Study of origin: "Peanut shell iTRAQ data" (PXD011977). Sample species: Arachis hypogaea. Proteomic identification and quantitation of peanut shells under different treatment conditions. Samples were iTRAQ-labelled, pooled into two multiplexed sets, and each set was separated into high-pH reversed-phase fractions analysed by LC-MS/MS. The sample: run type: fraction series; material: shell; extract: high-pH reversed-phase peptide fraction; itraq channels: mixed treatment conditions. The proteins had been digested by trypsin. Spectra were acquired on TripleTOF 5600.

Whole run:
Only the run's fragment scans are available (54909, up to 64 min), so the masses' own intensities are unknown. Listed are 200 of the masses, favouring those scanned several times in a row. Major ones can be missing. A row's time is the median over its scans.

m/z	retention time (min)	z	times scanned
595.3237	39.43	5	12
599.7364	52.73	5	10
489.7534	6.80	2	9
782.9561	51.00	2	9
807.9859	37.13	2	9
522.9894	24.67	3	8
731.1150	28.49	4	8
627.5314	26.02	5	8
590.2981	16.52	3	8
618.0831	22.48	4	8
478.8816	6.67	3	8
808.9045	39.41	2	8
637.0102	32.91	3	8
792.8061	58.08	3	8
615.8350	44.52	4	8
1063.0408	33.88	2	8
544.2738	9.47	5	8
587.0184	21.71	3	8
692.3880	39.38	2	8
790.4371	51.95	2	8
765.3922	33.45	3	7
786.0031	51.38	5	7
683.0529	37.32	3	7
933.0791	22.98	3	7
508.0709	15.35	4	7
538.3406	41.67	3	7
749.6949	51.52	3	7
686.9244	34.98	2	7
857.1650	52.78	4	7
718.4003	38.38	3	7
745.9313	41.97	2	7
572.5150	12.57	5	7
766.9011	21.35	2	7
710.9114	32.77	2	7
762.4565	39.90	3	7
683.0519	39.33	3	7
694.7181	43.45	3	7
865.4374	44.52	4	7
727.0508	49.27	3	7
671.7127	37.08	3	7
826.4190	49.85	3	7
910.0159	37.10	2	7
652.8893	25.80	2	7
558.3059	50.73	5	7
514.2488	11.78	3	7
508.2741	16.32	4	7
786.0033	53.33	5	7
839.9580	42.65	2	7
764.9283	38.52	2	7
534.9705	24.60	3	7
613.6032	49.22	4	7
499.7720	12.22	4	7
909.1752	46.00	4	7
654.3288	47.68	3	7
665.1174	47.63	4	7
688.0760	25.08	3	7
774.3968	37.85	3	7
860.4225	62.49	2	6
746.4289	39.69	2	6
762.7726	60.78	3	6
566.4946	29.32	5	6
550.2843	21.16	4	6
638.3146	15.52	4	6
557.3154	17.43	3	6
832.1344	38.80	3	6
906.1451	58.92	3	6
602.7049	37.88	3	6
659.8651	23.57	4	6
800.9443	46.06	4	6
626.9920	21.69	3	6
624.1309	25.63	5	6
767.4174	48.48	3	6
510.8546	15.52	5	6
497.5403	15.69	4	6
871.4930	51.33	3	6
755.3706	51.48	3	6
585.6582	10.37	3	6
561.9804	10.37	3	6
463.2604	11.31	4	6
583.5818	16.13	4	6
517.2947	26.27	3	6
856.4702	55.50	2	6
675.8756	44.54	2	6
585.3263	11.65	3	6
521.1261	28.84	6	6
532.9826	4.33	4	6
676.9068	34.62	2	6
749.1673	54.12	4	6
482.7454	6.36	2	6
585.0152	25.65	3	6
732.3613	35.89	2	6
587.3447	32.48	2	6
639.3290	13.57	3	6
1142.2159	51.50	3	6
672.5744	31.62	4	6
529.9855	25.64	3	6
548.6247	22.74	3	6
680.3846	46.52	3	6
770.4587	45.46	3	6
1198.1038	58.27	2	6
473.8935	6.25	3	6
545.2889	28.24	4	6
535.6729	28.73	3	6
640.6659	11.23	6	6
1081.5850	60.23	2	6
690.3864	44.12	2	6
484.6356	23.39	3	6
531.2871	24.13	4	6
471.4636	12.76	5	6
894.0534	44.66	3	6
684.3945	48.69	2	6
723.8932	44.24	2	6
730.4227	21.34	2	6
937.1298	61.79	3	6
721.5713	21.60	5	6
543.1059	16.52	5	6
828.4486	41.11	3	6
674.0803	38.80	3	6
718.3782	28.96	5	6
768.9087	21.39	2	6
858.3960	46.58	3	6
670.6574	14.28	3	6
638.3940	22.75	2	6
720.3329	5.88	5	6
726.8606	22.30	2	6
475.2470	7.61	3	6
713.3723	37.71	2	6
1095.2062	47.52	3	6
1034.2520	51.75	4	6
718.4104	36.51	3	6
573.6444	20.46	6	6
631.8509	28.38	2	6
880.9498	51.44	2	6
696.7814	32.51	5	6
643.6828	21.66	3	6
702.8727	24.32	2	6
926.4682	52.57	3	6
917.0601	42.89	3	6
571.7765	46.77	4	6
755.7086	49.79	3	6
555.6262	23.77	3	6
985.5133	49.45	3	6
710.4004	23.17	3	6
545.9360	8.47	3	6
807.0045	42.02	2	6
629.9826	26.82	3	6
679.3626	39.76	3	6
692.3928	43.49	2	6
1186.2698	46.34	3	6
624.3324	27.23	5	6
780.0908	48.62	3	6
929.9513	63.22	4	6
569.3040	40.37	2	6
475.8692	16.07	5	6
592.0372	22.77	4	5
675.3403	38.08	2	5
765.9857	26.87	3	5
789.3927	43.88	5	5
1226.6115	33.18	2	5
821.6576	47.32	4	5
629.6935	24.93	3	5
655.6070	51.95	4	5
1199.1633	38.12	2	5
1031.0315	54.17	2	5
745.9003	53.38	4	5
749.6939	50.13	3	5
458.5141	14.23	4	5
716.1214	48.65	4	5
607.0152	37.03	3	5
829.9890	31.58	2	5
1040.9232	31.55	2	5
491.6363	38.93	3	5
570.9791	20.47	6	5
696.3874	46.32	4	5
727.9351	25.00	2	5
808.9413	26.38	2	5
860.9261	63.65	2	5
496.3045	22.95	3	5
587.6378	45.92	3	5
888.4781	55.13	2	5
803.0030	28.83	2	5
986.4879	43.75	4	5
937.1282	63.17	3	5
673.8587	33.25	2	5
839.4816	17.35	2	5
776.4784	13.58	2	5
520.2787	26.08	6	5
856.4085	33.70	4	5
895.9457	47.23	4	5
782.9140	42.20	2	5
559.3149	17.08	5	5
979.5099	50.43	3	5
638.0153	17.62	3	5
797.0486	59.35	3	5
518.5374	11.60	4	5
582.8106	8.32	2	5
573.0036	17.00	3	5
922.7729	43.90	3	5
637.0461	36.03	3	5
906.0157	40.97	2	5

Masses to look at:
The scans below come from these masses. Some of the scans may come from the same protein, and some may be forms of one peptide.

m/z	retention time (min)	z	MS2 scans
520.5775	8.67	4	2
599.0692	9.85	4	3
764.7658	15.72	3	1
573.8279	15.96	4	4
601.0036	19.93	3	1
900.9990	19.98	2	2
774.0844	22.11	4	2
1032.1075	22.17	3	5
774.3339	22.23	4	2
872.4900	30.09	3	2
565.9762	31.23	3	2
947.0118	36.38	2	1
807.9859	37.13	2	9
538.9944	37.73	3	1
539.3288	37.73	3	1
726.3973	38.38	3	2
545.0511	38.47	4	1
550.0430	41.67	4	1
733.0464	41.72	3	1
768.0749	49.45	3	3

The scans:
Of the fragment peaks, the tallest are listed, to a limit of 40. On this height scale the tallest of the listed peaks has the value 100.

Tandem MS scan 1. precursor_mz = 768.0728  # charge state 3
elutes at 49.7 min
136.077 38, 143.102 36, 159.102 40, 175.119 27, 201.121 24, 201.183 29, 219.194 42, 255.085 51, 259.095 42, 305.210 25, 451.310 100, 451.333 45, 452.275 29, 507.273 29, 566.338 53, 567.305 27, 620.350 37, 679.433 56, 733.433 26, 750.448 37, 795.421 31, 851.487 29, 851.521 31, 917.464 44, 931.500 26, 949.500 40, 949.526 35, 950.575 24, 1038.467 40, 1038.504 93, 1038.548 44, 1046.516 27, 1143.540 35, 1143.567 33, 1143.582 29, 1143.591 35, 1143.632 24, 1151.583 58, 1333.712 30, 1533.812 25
Sequences that fit:
  [+304.2054]-SDIITDPIPESGLEGLWR [90%]
From: FAD-binding PCMH-type domain-containing protein (Ahy_A03g010426, A0A445DMJ2)
Explained peaks:
- y(1), 175.119
- b(2), 507.273
- b(3), 620.350
- b(4), 733.433
- b(6)-H2O, 931.500
- b(6), 949.526
- y(9), 1046.516
- y(10), 1143.582

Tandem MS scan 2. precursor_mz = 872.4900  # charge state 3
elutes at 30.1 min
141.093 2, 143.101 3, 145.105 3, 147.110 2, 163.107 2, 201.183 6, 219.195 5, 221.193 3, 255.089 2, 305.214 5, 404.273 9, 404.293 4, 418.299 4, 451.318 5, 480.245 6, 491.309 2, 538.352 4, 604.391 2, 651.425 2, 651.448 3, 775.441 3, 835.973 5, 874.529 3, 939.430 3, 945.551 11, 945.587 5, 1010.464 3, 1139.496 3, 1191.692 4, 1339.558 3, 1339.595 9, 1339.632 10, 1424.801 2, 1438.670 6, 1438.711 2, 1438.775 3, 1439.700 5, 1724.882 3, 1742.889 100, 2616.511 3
Sequences that fit:
  [+304.2054]-LAGTQVAPPGLDPETNVLSK[+304.2054] [90%]
From: Alpha/beta hydrolase fold-3 domain-containing protein (Ahy_A08g037886, A0A445BS22)
Explained peaks:
- cleaved tag, 305.214
- b(1), 418.299
- y(1), 451.318
- y(2), 538.352
- y(3), 651.425
- y(13) 2+, 835.973
- b(6), 874.529
- b(7), 945.551
- y(8), 1191.692
- b(12), 1424.801

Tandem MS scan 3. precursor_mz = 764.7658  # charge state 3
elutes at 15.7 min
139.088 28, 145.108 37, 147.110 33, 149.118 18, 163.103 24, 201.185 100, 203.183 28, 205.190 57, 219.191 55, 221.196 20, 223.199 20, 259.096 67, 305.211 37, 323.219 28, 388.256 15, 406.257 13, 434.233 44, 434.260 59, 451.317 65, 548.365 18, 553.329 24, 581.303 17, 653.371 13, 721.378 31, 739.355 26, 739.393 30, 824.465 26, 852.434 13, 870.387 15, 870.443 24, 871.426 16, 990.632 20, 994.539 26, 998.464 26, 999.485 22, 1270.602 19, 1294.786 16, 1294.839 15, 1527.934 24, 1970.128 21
Sequences that fit:
  [+304.2054]-EFASMQPLSNK[+304.2054]K[+304.2054] [90%]
From: Hyaluronan/mRNA-binding protein domain-containing protein (Ahy_A04g017818, A0A445DC77)
Explained peaks:
- a(1), 406.257
- b(1), 434.260
- y(1), 451.317
- a(2), 553.329
- b(4)-H2O, 721.378
- b(4), 739.393
- b(5)-H2O, 852.434
- b(5), 870.443
- y(6), 1294.839

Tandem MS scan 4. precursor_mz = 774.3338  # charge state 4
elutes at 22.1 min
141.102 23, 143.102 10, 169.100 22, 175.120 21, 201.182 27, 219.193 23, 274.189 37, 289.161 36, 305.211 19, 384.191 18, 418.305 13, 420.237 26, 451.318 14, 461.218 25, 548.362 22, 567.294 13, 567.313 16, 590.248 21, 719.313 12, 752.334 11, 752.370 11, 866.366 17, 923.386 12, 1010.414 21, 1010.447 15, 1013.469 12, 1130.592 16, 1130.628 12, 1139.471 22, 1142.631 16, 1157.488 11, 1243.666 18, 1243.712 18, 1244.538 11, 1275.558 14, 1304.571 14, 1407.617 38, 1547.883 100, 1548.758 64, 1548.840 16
Sequences that fit:
  [+304.2054]-DFSN[+0.9840]DEGSFPASGAPATQSGFEEGDGGR [80%]
From: Hyaluronan/mRNA-binding protein domain-containing protein (Ahy_A04g017818, A0A445DC77), if the peptide is right
Explained peaks:
- y(1), 175.120
- y(3), 289.161
- cleaved tag, 305.211
- internal PASGA, 384.191
- b(1), 420.237
- y(5), 461.218
- b(2), 567.313
- y(6), 590.248
- b(4)-NH3, 752.334
- y(8), 866.366
- y(9), 923.386
- y(10), 1010.414
- b(8)-H2O, 1139.471
- b(8), 1157.488
- b(9), 1304.571
- y(14), 1407.617

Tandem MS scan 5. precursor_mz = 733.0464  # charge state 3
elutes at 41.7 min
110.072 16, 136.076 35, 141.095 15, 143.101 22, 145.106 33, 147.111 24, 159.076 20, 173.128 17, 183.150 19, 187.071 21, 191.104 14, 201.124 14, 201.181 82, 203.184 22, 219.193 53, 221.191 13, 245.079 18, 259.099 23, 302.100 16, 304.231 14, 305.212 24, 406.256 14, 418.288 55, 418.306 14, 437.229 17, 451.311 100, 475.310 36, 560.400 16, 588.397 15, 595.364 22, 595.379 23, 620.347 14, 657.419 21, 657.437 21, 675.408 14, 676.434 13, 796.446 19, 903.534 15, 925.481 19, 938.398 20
Sequences that fit:
  [+304.2054]-LEGAYSMVFVTEDK[+304.2054] [90%]
From: amidophosphoribosyltransferase (Ahy_A03g016364, A0A445E319)
Explained peaks:
- Y immonium, 136.076
- cleaved tag, 305.212
- y(1), 451.311
- b(4), 675.408
- y(4), 796.446
- b(6), 925.481

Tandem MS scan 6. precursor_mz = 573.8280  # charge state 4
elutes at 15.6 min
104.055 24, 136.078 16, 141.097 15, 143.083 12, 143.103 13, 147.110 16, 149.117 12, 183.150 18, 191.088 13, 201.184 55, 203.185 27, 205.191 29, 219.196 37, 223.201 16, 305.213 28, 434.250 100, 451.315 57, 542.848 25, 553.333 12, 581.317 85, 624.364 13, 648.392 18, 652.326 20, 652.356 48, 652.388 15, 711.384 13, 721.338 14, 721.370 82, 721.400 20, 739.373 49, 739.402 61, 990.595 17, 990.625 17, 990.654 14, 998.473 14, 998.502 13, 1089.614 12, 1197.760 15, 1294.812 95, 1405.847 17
Same neutral mass as scan 3, at another charge and at about the same time. Shared peaks include scan 3's b(1), b(4), y(1) and y(6).
Sequences that fit:
  [+304.2054]-EFASMQPLSNK[+304.2054]K[+304.2054] [99%]
From: Hyaluronan/mRNA-binding protein domain-containing protein (Ahy_A04g017818, A0A445DC77)
Explained peaks:
- M immonium, 104.055
- cleaved tag, 305.213
- b(1), 434.250
- y(1), 451.315
- y(4) 2+, 542.848
- a(2), 553.333
- b(2), 581.317
- a(3), 624.364
- b(3), 652.356
- b(4)-H2O, 721.370
- b(4), 739.402
- b(6), 998.502
- y(5), 1197.760
- y(6), 1294.812
- y(7)-NH3, 1405.847

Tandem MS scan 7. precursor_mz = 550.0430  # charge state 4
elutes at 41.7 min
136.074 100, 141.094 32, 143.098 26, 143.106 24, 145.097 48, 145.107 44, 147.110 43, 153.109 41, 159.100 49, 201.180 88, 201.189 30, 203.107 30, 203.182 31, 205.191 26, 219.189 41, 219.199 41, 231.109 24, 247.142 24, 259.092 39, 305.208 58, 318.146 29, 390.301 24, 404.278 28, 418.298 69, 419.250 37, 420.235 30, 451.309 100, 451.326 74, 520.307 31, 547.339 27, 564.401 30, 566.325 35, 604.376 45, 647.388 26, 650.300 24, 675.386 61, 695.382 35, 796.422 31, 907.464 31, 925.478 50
Sequences that fit:
  [+304.2054]-LEGAYSMVFVTEDK[+304.2054] [99%]
From: amidophosphoribosyltransferase (Ahy_A03g016364, A0A445E319)
Explained peaks:
- Y immonium, 136.074
- cleaved tag, 305.208
- internal SMV, 318.146
- a(1), 390.301
- b(1), 418.298
- y(1), 451.326
- b(2), 547.339
- b(4), 675.386
- y(3), 695.382
- y(4), 796.422
- b(6)-H2O, 907.464
- b(6), 925.478

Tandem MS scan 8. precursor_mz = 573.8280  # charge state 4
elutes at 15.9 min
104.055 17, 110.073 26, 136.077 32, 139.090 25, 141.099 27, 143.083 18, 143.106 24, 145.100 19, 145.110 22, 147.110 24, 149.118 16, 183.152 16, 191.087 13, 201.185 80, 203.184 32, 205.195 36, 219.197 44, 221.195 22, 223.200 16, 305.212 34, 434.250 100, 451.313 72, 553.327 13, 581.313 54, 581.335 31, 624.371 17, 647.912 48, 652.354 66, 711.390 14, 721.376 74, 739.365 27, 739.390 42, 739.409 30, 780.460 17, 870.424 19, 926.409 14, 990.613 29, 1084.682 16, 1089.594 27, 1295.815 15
Same precursor as scan 6 and at about the same time. Shared peaks include scan 6's b(1), b(2), b(3), b(4) and y(1).
Sequences that fit:
  [+304.2054]-EFASMQPLSNK[+304.2054]K[+304.2054] [99%]
From: Hyaluronan/mRNA-binding protein domain-containing protein (Ahy_A04g017818, A0A445DC77)
Explained peaks:
- cleaved tag, 305.212
- b(1), 434.250
- y(1), 451.313
- a(2), 553.327
- b(2), 581.313
- y(6) 2+, 647.912
- b(3), 652.354
- a(4), 711.390
- b(4)-H2O, 721.376
- b(4), 739.390
- b(5), 870.424
- y(4), 1084.682

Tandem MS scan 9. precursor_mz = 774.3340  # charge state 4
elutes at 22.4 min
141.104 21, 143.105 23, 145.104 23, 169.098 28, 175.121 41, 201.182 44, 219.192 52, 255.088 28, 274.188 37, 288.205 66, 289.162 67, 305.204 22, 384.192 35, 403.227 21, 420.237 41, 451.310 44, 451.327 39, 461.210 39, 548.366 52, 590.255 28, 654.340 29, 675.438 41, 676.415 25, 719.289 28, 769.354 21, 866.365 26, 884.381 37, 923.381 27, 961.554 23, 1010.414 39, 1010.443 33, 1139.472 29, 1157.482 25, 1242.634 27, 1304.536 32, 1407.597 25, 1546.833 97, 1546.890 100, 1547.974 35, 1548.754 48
Sequences that fit:
  [+304.2054]-DFSN[+0.9840]DEGSFPASGAPATQSGFEEGDGGR [98%]
From: Hyaluronan/mRNA-binding protein domain-containing protein (Ahy_A04g017818, A0A445DC77)
Explained peaks:
- y(1), 175.121
- y(3), 289.162
- b(1), 420.237
- y(5), 461.210
- y(6), 590.255
- b(3), 654.340
- y(7), 719.289
- b(4), 769.354
- y(8), 866.365
- b(5), 884.381
- y(9), 923.381
- y(10), 1010.414
- b(8)-H2O, 1139.472
- b(8), 1157.482
- b(9), 1304.536
- y(14), 1407.597

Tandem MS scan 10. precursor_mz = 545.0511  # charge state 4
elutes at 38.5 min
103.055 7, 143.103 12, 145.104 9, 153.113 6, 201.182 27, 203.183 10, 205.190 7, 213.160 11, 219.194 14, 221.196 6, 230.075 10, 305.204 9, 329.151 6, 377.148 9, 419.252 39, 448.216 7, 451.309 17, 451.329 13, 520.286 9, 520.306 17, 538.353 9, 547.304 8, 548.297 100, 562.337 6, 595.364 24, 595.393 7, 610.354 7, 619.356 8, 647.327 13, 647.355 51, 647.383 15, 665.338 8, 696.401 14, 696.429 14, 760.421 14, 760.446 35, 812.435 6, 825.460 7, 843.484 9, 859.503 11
Sequences that fit:
  [+304.2054]-NEVIVVDNFFTGSK[+304.2054] [99%]
From: UDP-glucuronate decarboxylase (Ahy_B03g068404, A0A445A9Z7)
Explained peaks:
- internal VI, 213.160
- internal DN, 230.075
- b(1), 419.252
- y(1), 451.309
- a(2), 520.306
- y(2), 538.353
- b(2), 548.297
- y(3), 595.364
- a(3), 619.356
- b(3), 647.355
- y(4), 696.429
- b(4), 760.446
- y(5)-H2O, 825.460
- y(5), 843.484
- b(5), 859.503

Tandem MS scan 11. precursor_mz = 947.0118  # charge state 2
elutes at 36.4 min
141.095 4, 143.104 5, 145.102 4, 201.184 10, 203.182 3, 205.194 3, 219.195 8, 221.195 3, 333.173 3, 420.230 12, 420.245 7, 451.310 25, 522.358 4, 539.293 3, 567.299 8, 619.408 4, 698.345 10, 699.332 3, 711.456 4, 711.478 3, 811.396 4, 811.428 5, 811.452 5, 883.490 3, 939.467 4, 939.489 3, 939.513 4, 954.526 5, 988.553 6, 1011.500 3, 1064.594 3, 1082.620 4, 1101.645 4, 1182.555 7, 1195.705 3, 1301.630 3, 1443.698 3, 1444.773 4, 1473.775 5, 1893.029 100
Sequences that fit:
  [+304.2054]-DFMIQAGDFIK[+304.2054] [99%]
From: a variant or close relative of peptidylprolyl isomerase (Ahy_B08g089978, A0A444XZ95)
Explained peaks:
- b(1), 420.245
- y(1), 451.310
- b(2), 567.299
- b(3), 698.345
- y(3), 711.478
- b(4), 811.428
- b(5), 939.489
- y(7)-H2O, 1064.594
- y(7), 1082.620
- b(8), 1182.555
- y(8), 1195.705
- precursor, 1893.029

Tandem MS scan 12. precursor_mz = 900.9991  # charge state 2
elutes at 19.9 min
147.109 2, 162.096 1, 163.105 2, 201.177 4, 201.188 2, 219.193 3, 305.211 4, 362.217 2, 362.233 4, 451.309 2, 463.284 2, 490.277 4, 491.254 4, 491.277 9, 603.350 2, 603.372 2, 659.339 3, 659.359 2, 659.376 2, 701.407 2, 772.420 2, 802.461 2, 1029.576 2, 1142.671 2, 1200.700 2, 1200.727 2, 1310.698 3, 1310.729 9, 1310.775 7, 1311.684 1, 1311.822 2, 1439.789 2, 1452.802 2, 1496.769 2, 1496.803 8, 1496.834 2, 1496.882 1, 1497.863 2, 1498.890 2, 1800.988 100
Sequences that fit:
  [+304.2054]-GEPLTVQLPGTQTR [90%]
From: UDP-glucuronate decarboxylase (Ahy_B03g068404, A0A445A9Z7)
Explained peaks:
- cleaved tag, 305.211
- b(1), 362.233
- a(2), 463.284
- b(2), 491.277
- y(6), 659.339
- b(4), 701.407
- y(7), 772.420
- b(5), 802.461
- b(7), 1029.576
- b(8), 1142.671
- y(12), 1310.729
- y(13), 1439.789

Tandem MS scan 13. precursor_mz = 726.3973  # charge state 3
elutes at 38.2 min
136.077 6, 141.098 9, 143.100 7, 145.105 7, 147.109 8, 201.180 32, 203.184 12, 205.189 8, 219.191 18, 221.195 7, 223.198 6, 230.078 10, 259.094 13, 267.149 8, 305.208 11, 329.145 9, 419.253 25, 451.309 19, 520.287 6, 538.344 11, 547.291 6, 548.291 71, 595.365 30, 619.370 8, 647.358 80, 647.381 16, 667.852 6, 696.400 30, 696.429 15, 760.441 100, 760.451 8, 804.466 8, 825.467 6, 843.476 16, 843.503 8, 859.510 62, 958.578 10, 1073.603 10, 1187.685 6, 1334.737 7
The same neutral mass as scan 10, at another charge and at about the same time. Shared peaks include that scan's b(2), b(3), b(4), b(5), y(1), y(2), y(3) and y(5).
Sequences that fit:
  [+304.2054]-NEVIVVDNFFTGSK[+304.2054] [99%]
From: UDP-glucuronate decarboxylase (Ahy_B03g068404, A0A445A9Z7)
Explained peaks:
- cleaved tag, 305.208
- internal VDN, 329.145
- b(1), 419.253
- y(1), 451.309
- y(2), 538.344
- b(2), 548.291
- y(3), 595.365
- a(3), 619.370
- b(3), 647.358
- y(4), 696.400
- b(4), 760.451
- y(5)-H2O, 825.467
- y(5), 843.476
- b(5), 859.510
- b(6), 958.578
- b(7), 1073.603

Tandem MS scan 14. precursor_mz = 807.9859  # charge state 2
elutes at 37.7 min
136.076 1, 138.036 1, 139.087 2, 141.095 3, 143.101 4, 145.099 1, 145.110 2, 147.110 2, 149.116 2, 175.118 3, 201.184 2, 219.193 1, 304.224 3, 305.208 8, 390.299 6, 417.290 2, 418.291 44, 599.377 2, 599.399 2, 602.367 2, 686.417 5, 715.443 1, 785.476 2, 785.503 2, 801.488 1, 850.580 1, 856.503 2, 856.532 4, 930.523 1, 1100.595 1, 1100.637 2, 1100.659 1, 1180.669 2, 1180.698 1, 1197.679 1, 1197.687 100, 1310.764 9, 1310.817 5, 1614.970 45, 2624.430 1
Sequences that fit:
  [+304.2054]-IPGLNTLGVSLAR [99%]
From: Germin-like protein (OxOxl, A7LIS6)
Explained peaks:
- y(1), 175.118
- a(1), 390.299
- b(1), 418.291
- y(6), 602.367
- y(7), 715.443
- y(9), 930.523
- y(11), 1100.637
- y(12)-NH3, 1180.669
- y(12), 1197.687
- precursor, 1614.970

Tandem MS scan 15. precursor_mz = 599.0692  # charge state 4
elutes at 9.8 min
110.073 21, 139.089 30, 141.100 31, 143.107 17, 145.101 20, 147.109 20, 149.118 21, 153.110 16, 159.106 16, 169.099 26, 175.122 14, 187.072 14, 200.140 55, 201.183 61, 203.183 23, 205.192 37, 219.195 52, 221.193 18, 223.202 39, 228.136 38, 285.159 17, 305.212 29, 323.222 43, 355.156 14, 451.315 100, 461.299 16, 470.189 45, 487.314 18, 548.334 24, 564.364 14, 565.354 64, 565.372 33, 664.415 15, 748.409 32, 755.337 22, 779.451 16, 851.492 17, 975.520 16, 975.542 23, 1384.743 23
Sequences that fit:
  NLGEEK[+304.2054]PAGEDVADVNK[+304.2054] [90%]
From: Hyaluronan/mRNA-binding protein domain-containing protein (Ahy_A04g017818, A0A445DC77)
Explained peaks:
- a(2), 200.140
- b(2), 228.136
- b(3), 285.159
- cleaved tag, 305.212
- y(1), 451.315
- internal PAGED, 470.189
- y(2)-NH3, 548.334
- y(2), 565.354
- internal GEEK[+304.2054], 748.409
- y(4), 779.451
- b(6), 975.542

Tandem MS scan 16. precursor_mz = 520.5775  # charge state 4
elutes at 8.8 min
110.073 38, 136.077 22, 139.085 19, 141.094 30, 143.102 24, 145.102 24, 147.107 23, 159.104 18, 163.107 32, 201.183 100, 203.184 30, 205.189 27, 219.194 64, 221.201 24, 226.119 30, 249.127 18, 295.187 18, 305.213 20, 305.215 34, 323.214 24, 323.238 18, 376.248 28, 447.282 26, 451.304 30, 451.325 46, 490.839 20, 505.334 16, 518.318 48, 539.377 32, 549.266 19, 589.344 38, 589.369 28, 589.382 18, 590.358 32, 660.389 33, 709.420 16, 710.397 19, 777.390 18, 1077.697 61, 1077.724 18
Sequences that fit:
  [+304.2054]-AAAAAATAVPPK[+304.2054]K[+304.2054] [99%]
From: Hyaluronan/mRNA-binding protein domain-containing protein (Ahy_A04g017818, A0A445DC77)
Explained peaks:
- cleaved tag, 305.213
- b(1), 376.248
- b(2), 447.282
- y(1), 451.325
- y(3) 2+, 490.839
- b(3), 518.318
- b(4), 589.369
- b(5), 660.389
- y(4), 1077.724

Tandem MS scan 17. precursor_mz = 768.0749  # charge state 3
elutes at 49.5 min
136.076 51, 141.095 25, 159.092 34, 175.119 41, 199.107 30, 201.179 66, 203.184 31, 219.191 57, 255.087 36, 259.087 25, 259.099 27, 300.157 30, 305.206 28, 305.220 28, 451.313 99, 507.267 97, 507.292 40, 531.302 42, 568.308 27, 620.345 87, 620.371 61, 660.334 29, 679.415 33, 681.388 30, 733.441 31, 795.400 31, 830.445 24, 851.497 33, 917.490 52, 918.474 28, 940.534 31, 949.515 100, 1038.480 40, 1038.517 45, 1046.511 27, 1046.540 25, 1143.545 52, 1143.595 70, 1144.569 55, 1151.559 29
The same precursor as scan 1 and at about the same time. The peaks in common include that scan's b(2), b(3), b(4), b(6), y(1), y(9) and y(10).
Sequences that fit:
  [+304.2054]-SDIITDPIPESGLEGLWR [99%]
From: FAD-binding PCMH-type domain-containing protein (Ahy_A03g010426, A0A445DMJ2)
Explained peaks:
- W immonium, 159.092
- y(1), 175.119
- internal GLE, 300.157
- b(2), 507.267
- y(4), 531.302
- b(3), 620.345
- y(5), 660.334
- b(4), 733.441
- y(7), 830.445
- y(8), 917.490
- b(6), 949.515
- y(9), 1046.540
- y(10), 1143.595

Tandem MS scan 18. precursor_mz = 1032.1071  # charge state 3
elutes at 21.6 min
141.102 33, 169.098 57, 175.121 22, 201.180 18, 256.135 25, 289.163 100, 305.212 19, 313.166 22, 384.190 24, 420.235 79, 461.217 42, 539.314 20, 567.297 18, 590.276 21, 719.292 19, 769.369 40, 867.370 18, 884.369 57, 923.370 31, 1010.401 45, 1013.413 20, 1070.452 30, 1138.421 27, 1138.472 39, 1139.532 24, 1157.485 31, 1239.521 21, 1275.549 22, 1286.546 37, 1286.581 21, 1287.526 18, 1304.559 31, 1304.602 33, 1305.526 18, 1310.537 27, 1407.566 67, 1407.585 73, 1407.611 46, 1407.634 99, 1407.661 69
The same neutral mass as scan 9, at another charge. The peaks in common include that scan's b(9), y(1), y(3), y(5), y(7), y(9), y(10) and y(14).
Sequences that fit:
  [+304.2054]-DFSN[+0.9840]DEGSFPASGAPATQSGFEEGDGGR [95%]
From: Hyaluronan/mRNA-binding protein domain-containing protein (Ahy_A04g017818, A0A445DC77)
Explained peaks:
- internal PA-CO, 141.102
- internal PA, 169.098
- y(1), 175.121
- y(3), 289.163
- cleaved tag, 305.212
- b(1), 420.235
- y(5), 461.217
- a(2), 539.314
- b(2), 567.297
- y(7), 719.292
- b(4), 769.369
- b(5)-NH3, 867.370
- y(9), 923.370
- y(10), 1010.401
- b(7), 1070.452
- y(11), 1138.472
- b(8), 1157.485
- y(12), 1239.521
- b(9)-H2O, 1286.546
- b(9)-NH3, 1287.526
- b(9), 1304.559
- y(13), 1310.537
- y(14), 1407.611

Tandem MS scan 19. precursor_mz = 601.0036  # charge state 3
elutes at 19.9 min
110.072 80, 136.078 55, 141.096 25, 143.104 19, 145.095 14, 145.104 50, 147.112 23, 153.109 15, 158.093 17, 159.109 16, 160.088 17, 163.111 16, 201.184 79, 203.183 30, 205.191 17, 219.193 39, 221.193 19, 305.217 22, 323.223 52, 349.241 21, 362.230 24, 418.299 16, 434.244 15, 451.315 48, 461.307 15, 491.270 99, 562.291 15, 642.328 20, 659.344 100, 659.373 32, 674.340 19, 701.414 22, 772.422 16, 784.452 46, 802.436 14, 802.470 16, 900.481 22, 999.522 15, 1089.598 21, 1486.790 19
Same neutral mass as scan 12, at another charge and at about the same time. The peaks in common include that scan's b(1), b(2), b(4), b(5), y(6) and y(7).
Sequences that fit:
  [+304.2054]-GEPLTVQLPGTQTR [99%]
From: UDP-glucuronate decarboxylase (Ahy_B03g068404, A0A445A9Z7)
Explained peaks:
- y(1)-NH3, 158.093
- b(1), 362.230
- b(2), 491.270
- y(5), 562.291
- y(6)-NH3, 642.328
- y(6), 659.344
- b(4), 701.414
- y(7), 772.422
- b(5)-H2O, 784.452
- b(5), 802.470
- y(8), 900.481

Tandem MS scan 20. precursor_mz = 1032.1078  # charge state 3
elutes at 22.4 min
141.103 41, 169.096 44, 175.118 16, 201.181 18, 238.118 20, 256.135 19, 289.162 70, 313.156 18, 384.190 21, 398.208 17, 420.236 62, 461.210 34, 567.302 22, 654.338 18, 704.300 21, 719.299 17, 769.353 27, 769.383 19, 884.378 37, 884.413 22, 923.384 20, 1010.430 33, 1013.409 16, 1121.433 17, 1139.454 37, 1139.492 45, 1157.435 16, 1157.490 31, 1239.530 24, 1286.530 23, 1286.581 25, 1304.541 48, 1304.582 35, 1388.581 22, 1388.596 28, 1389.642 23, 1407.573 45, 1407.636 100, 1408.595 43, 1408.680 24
The same precursor as scan 18. Recurring here: scan 18's b(9), y(1), y(3), y(5), y(7), y(9), y(12) and y(14).
Sequences that fit:
  [+304.2054]-DFSN[+0.9840]DEGSFPASGAPATQSGFEEGDGGR [98%]
From: Hyaluronan/mRNA-binding protein domain-containing protein (Ahy_A04g017818, A0A445DC77)
Explained peaks:
- internal PA-CO, 141.103
- internal PA, 169.096
- y(1), 175.118
- y(3), 289.162
- b(1), 420.236
- y(5), 461.210
- b(2), 567.302
- b(3), 654.338
- y(14) 2+, 704.300
- y(7), 719.299
- b(4), 769.353
- b(5), 884.378
- y(9), 923.384
- y(10), 1010.430
- y(11)-NH3, 1121.433
- b(8)-H2O, 1139.492
- b(8), 1157.490
- y(12), 1239.530
- b(9)-H2O, 1286.530
- b(9), 1304.541
- y(14), 1407.636

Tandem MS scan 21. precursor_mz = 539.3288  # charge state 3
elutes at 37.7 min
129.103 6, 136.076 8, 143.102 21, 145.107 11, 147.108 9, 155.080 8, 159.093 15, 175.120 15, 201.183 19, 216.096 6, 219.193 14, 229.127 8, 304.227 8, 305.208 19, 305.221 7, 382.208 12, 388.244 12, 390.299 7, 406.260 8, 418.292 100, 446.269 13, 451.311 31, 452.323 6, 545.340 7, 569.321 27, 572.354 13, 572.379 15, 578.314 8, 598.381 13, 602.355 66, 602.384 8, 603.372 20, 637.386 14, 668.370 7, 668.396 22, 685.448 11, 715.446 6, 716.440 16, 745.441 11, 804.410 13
Sequences that fit:
  [+304.2054]-IPGLNTLGVSLAR selected as M+1 [98%]
From: Germin-like protein (OxOxl, A7LIS6)
Explained peaks:
- y(1), 175.120
- y(2)-NH3, 229.127
- internal PGLN, 382.208
- a(1), 390.299
- b(1), 418.292
- y(4), 446.269
- y(5), 545.340
- b(3), 572.379
- y(6), 602.355
- b(4), 685.448
- y(7), 715.446

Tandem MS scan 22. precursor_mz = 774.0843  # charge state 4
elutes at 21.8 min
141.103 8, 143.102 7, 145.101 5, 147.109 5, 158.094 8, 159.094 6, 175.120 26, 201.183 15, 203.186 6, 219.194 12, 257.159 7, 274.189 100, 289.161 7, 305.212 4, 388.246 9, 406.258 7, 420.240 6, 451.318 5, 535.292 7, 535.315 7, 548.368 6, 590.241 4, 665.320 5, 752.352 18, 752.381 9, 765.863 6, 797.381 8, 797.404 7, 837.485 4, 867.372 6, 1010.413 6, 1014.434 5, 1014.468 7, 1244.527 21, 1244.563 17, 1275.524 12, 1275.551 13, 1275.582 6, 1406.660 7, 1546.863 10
Against scan 18, this peptide measures about 0.99 Da lighter. Shared peaks include that scan's b(1), y(1), y(3) and y(10).
Sequences that fit:
  [+304.2054]-DFSNDEGSFPASGAPATQSGFEEGDGGR [60%]
From: Hyaluronan/mRNA-binding protein domain-containing protein (Ahy_A04g017818, A0A445DC77), if the peptide is right
Explained peaks:
- y(1)-NH3, 158.094
- y(1), 175.120
- y(3), 289.161
- cleaved tag, 305.212
- b(1), 420.240
- y(10), 1010.413

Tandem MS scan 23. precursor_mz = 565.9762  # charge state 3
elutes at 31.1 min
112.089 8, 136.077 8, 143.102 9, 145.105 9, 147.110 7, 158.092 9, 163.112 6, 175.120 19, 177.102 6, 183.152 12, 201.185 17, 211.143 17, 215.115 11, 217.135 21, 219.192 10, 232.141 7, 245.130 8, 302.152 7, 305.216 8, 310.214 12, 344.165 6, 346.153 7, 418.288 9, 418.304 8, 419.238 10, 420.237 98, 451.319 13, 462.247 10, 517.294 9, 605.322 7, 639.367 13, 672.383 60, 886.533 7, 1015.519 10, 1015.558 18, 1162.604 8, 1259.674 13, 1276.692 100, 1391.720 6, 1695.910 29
Sequences that fit:
  [+304.2054]-DPFGFRPLVMGR [99%]
From: amidophosphoribosyltransferase (Ahy_A03g016364, A0A445E319)
Explained peaks:
- y(1)-NH3, 158.092
- y(1), 175.120
- internal PL, 211.143
- y(2)-NH3, 215.115
- y(2), 232.141
- internal PF, 245.130
- y(3)-NH3, 346.153
- b(1), 420.237
- y(4), 462.247
- b(2), 517.294
- y(6), 672.383
- y(10)-NH3, 1162.604
- y(11)-NH3, 1259.674
- y(11), 1276.692

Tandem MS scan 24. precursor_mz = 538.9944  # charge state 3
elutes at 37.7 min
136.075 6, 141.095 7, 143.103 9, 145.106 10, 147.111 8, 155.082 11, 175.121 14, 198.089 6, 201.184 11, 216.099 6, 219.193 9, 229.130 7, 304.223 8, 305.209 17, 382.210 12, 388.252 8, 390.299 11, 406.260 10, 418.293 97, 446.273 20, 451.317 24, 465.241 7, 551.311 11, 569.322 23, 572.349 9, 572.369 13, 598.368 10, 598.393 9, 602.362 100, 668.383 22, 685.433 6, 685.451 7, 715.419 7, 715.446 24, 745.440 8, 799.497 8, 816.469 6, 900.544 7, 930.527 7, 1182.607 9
Same neutral mass as scan 14, in a different charge state and at about the same time. Recurring here: that scan's b(1), y(1), y(6), y(7) and y(9).
Sequences that fit:
  [+304.2054]-IPGLNTLGVSLAR [99%]
From: Germin-like protein (OxOxl, A7LIS6)
Explained peaks:
- internal PG, 155.082
- y(1), 175.121
- internal NT-H2O, 198.089
- internal NT, 216.099
- y(2)-NH3, 229.130
- internal PGLN, 382.210
- a(1), 390.299
- b(1), 418.293
- y(4), 446.273
- b(3), 572.369
- y(6), 602.362
- b(4), 685.451
- y(7), 715.446
- b(5), 799.497
- b(6), 900.544
- y(9), 930.527

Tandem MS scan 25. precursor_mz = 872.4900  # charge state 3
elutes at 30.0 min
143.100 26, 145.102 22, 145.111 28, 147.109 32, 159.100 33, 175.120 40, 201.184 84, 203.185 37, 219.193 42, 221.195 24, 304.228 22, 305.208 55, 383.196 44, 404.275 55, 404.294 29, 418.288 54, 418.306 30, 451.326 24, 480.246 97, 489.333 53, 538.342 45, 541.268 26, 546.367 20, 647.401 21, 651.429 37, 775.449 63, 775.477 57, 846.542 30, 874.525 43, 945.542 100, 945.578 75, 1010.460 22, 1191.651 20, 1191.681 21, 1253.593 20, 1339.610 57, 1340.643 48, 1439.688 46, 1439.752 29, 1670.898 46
The same precursor as scan 2 and at about the same time. Shared peaks include scan 2's b(1), b(6), y(1), y(2), y(3) and y(8).
Sequences that fit:
  [+304.2054]-LAGTQVAPPGLDPETNVLSK[+304.2054] [90%]
From: Alpha/beta hydrolase fold-3 domain-containing protein (Ahy_A08g037886, A0A445BS22)
Explained peaks:
- cleaved tag, 305.208
- b(1), 418.288
- y(1), 451.326
- internal PPGLD, 480.246
- b(2), 489.333
- y(2), 538.342
- b(4), 647.401
- y(3), 651.429
- b(5), 775.449
- y(5)-H2O, 846.542
- b(6), 874.525
- b(7), 945.578
- y(8), 1191.681
- y(13), 1670.898

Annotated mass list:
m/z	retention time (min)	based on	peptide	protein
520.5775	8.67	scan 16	[+304.2054]-AAAAAATAVPPK[+304.2054]K[+304.2054]	Hyaluronan/mRNA-binding protein domain-containing protein (A0A445DC77)
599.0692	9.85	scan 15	NLGEEK[+304.2054]PAGEDVADVNK[+304.2054]	Hyaluronan/mRNA-binding protein domain-containing protein (A0A445DC77)
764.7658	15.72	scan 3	[+304.2054]-EFASMQPLSNK[+304.2054]K[+304.2054]	Hyaluronan/mRNA-binding protein domain-containing protein (A0A445DC77)
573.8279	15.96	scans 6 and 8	[+304.2054]-EFASMQPLSNK[+304.2054]K[+304.2054]	Hyaluronan/mRNA-binding protein domain-containing protein (A0A445DC77)
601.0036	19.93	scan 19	[+304.2054]-GEPLTVQLPGTQTR	UDP-glucuronate decarboxylase (A0A445A9Z7)
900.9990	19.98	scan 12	[+304.2054]-GEPLTVQLPGTQTR	UDP-glucuronate decarboxylase (A0A445A9Z7)
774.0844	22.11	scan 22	[+304.2054]-DFSNDEGSFPASGAPATQSGFEEGDGGR (uncertain)	Hyaluronan/mRNA-binding protein domain-containing protein (A0A445DC77), if the peptide is right
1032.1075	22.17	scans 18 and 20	[+304.2054]-DFSN[+0.9840]DEGSFPASGAPATQSGFEEGDGGR	Hyaluronan/mRNA-binding protein domain-containing protein (A0A445DC77)
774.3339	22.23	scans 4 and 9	[+304.2054]-DFSN[+0.9840]DEGSFPASGAPATQSGFEEGDGGR	Hyaluronan/mRNA-binding protein domain-containing protein (A0A445DC77)
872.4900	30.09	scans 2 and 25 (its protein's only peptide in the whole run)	[+304.2054]-LAGTQVAPPGLDPETNVLSK[+304.2054]	Alpha/beta hydrolase fold-3 domain-containing protein (A0A445BS22) (rests on one peptide)
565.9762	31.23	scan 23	[+304.2054]-DPFGFRPLVMGR	amidophosphoribosyltransferase (A0A445E319)
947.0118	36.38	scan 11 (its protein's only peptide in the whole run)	[+304.2054]-DFMIQAGDFIK[+304.2054]	a variant or close relative of peptidylprolyl isomerase (A0A444XZ95) (rests on one peptide)
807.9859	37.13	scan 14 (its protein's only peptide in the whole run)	[+304.2054]-IPGLNTLGVSLAR	OxOxl (rests on one peptide)
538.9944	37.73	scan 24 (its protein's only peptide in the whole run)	[+304.2054]-IPGLNTLGVSLAR	OxOxl (rests on one peptide)
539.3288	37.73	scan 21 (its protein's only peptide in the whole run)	[+304.2054]-IPGLNTLGVSLAR selected as M+1	OxOxl (rests on one peptide)
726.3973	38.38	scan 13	[+304.2054]-NEVIVVDNFFTGSK[+304.2054]	UDP-glucuronate decarboxylase (A0A445A9Z7)
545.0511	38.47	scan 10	[+304.2054]-NEVIVVDNFFTGSK[+304.2054]	UDP-glucuronate decarboxylase (A0A445A9Z7)
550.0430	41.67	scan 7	[+304.2054]-LEGAYSMVFVTEDK[+304.2054]	amidophosphoribosyltransferase (A0A445E319)
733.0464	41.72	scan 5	[+304.2054]-LEGAYSMVFVTEDK[+304.2054]	amidophosphoribosyltransferase (A0A445E319)
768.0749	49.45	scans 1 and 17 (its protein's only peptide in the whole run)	[+304.2054]-SDIITDPIPESGLEGLWR	FAD-binding PCMH-type domain-containing protein (A0A445DMJ2) (rests on one peptide)

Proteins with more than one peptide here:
- Scans 3, 6, 8, 9, 15, 16, 18 and 20: 4 peptides of Hyaluronan/mRNA-binding protein domain-containing protein (Ahy_A04g017818, A0A445DC77). These scans cover residues 28-40, 100-127, 207-223 and 270-281 of its 366 residues. Scans 4 and 22 may belong here too.
- Scans 5, 7 and 23: 2 peptides of amidophosphoribosyltransferase (Ahy_A03g016364, A0A445E319). These scans cover residues 239-252 and 258-269 of its 581 residues.
- Scans 10, 12, 13 and 19: 2 peptides of UDP-glucuronate decarboxylase (Ahy_B03g068404, A0A445A9Z7). These scans cover residues 816-829 and 987-1000 of its 1457 residues.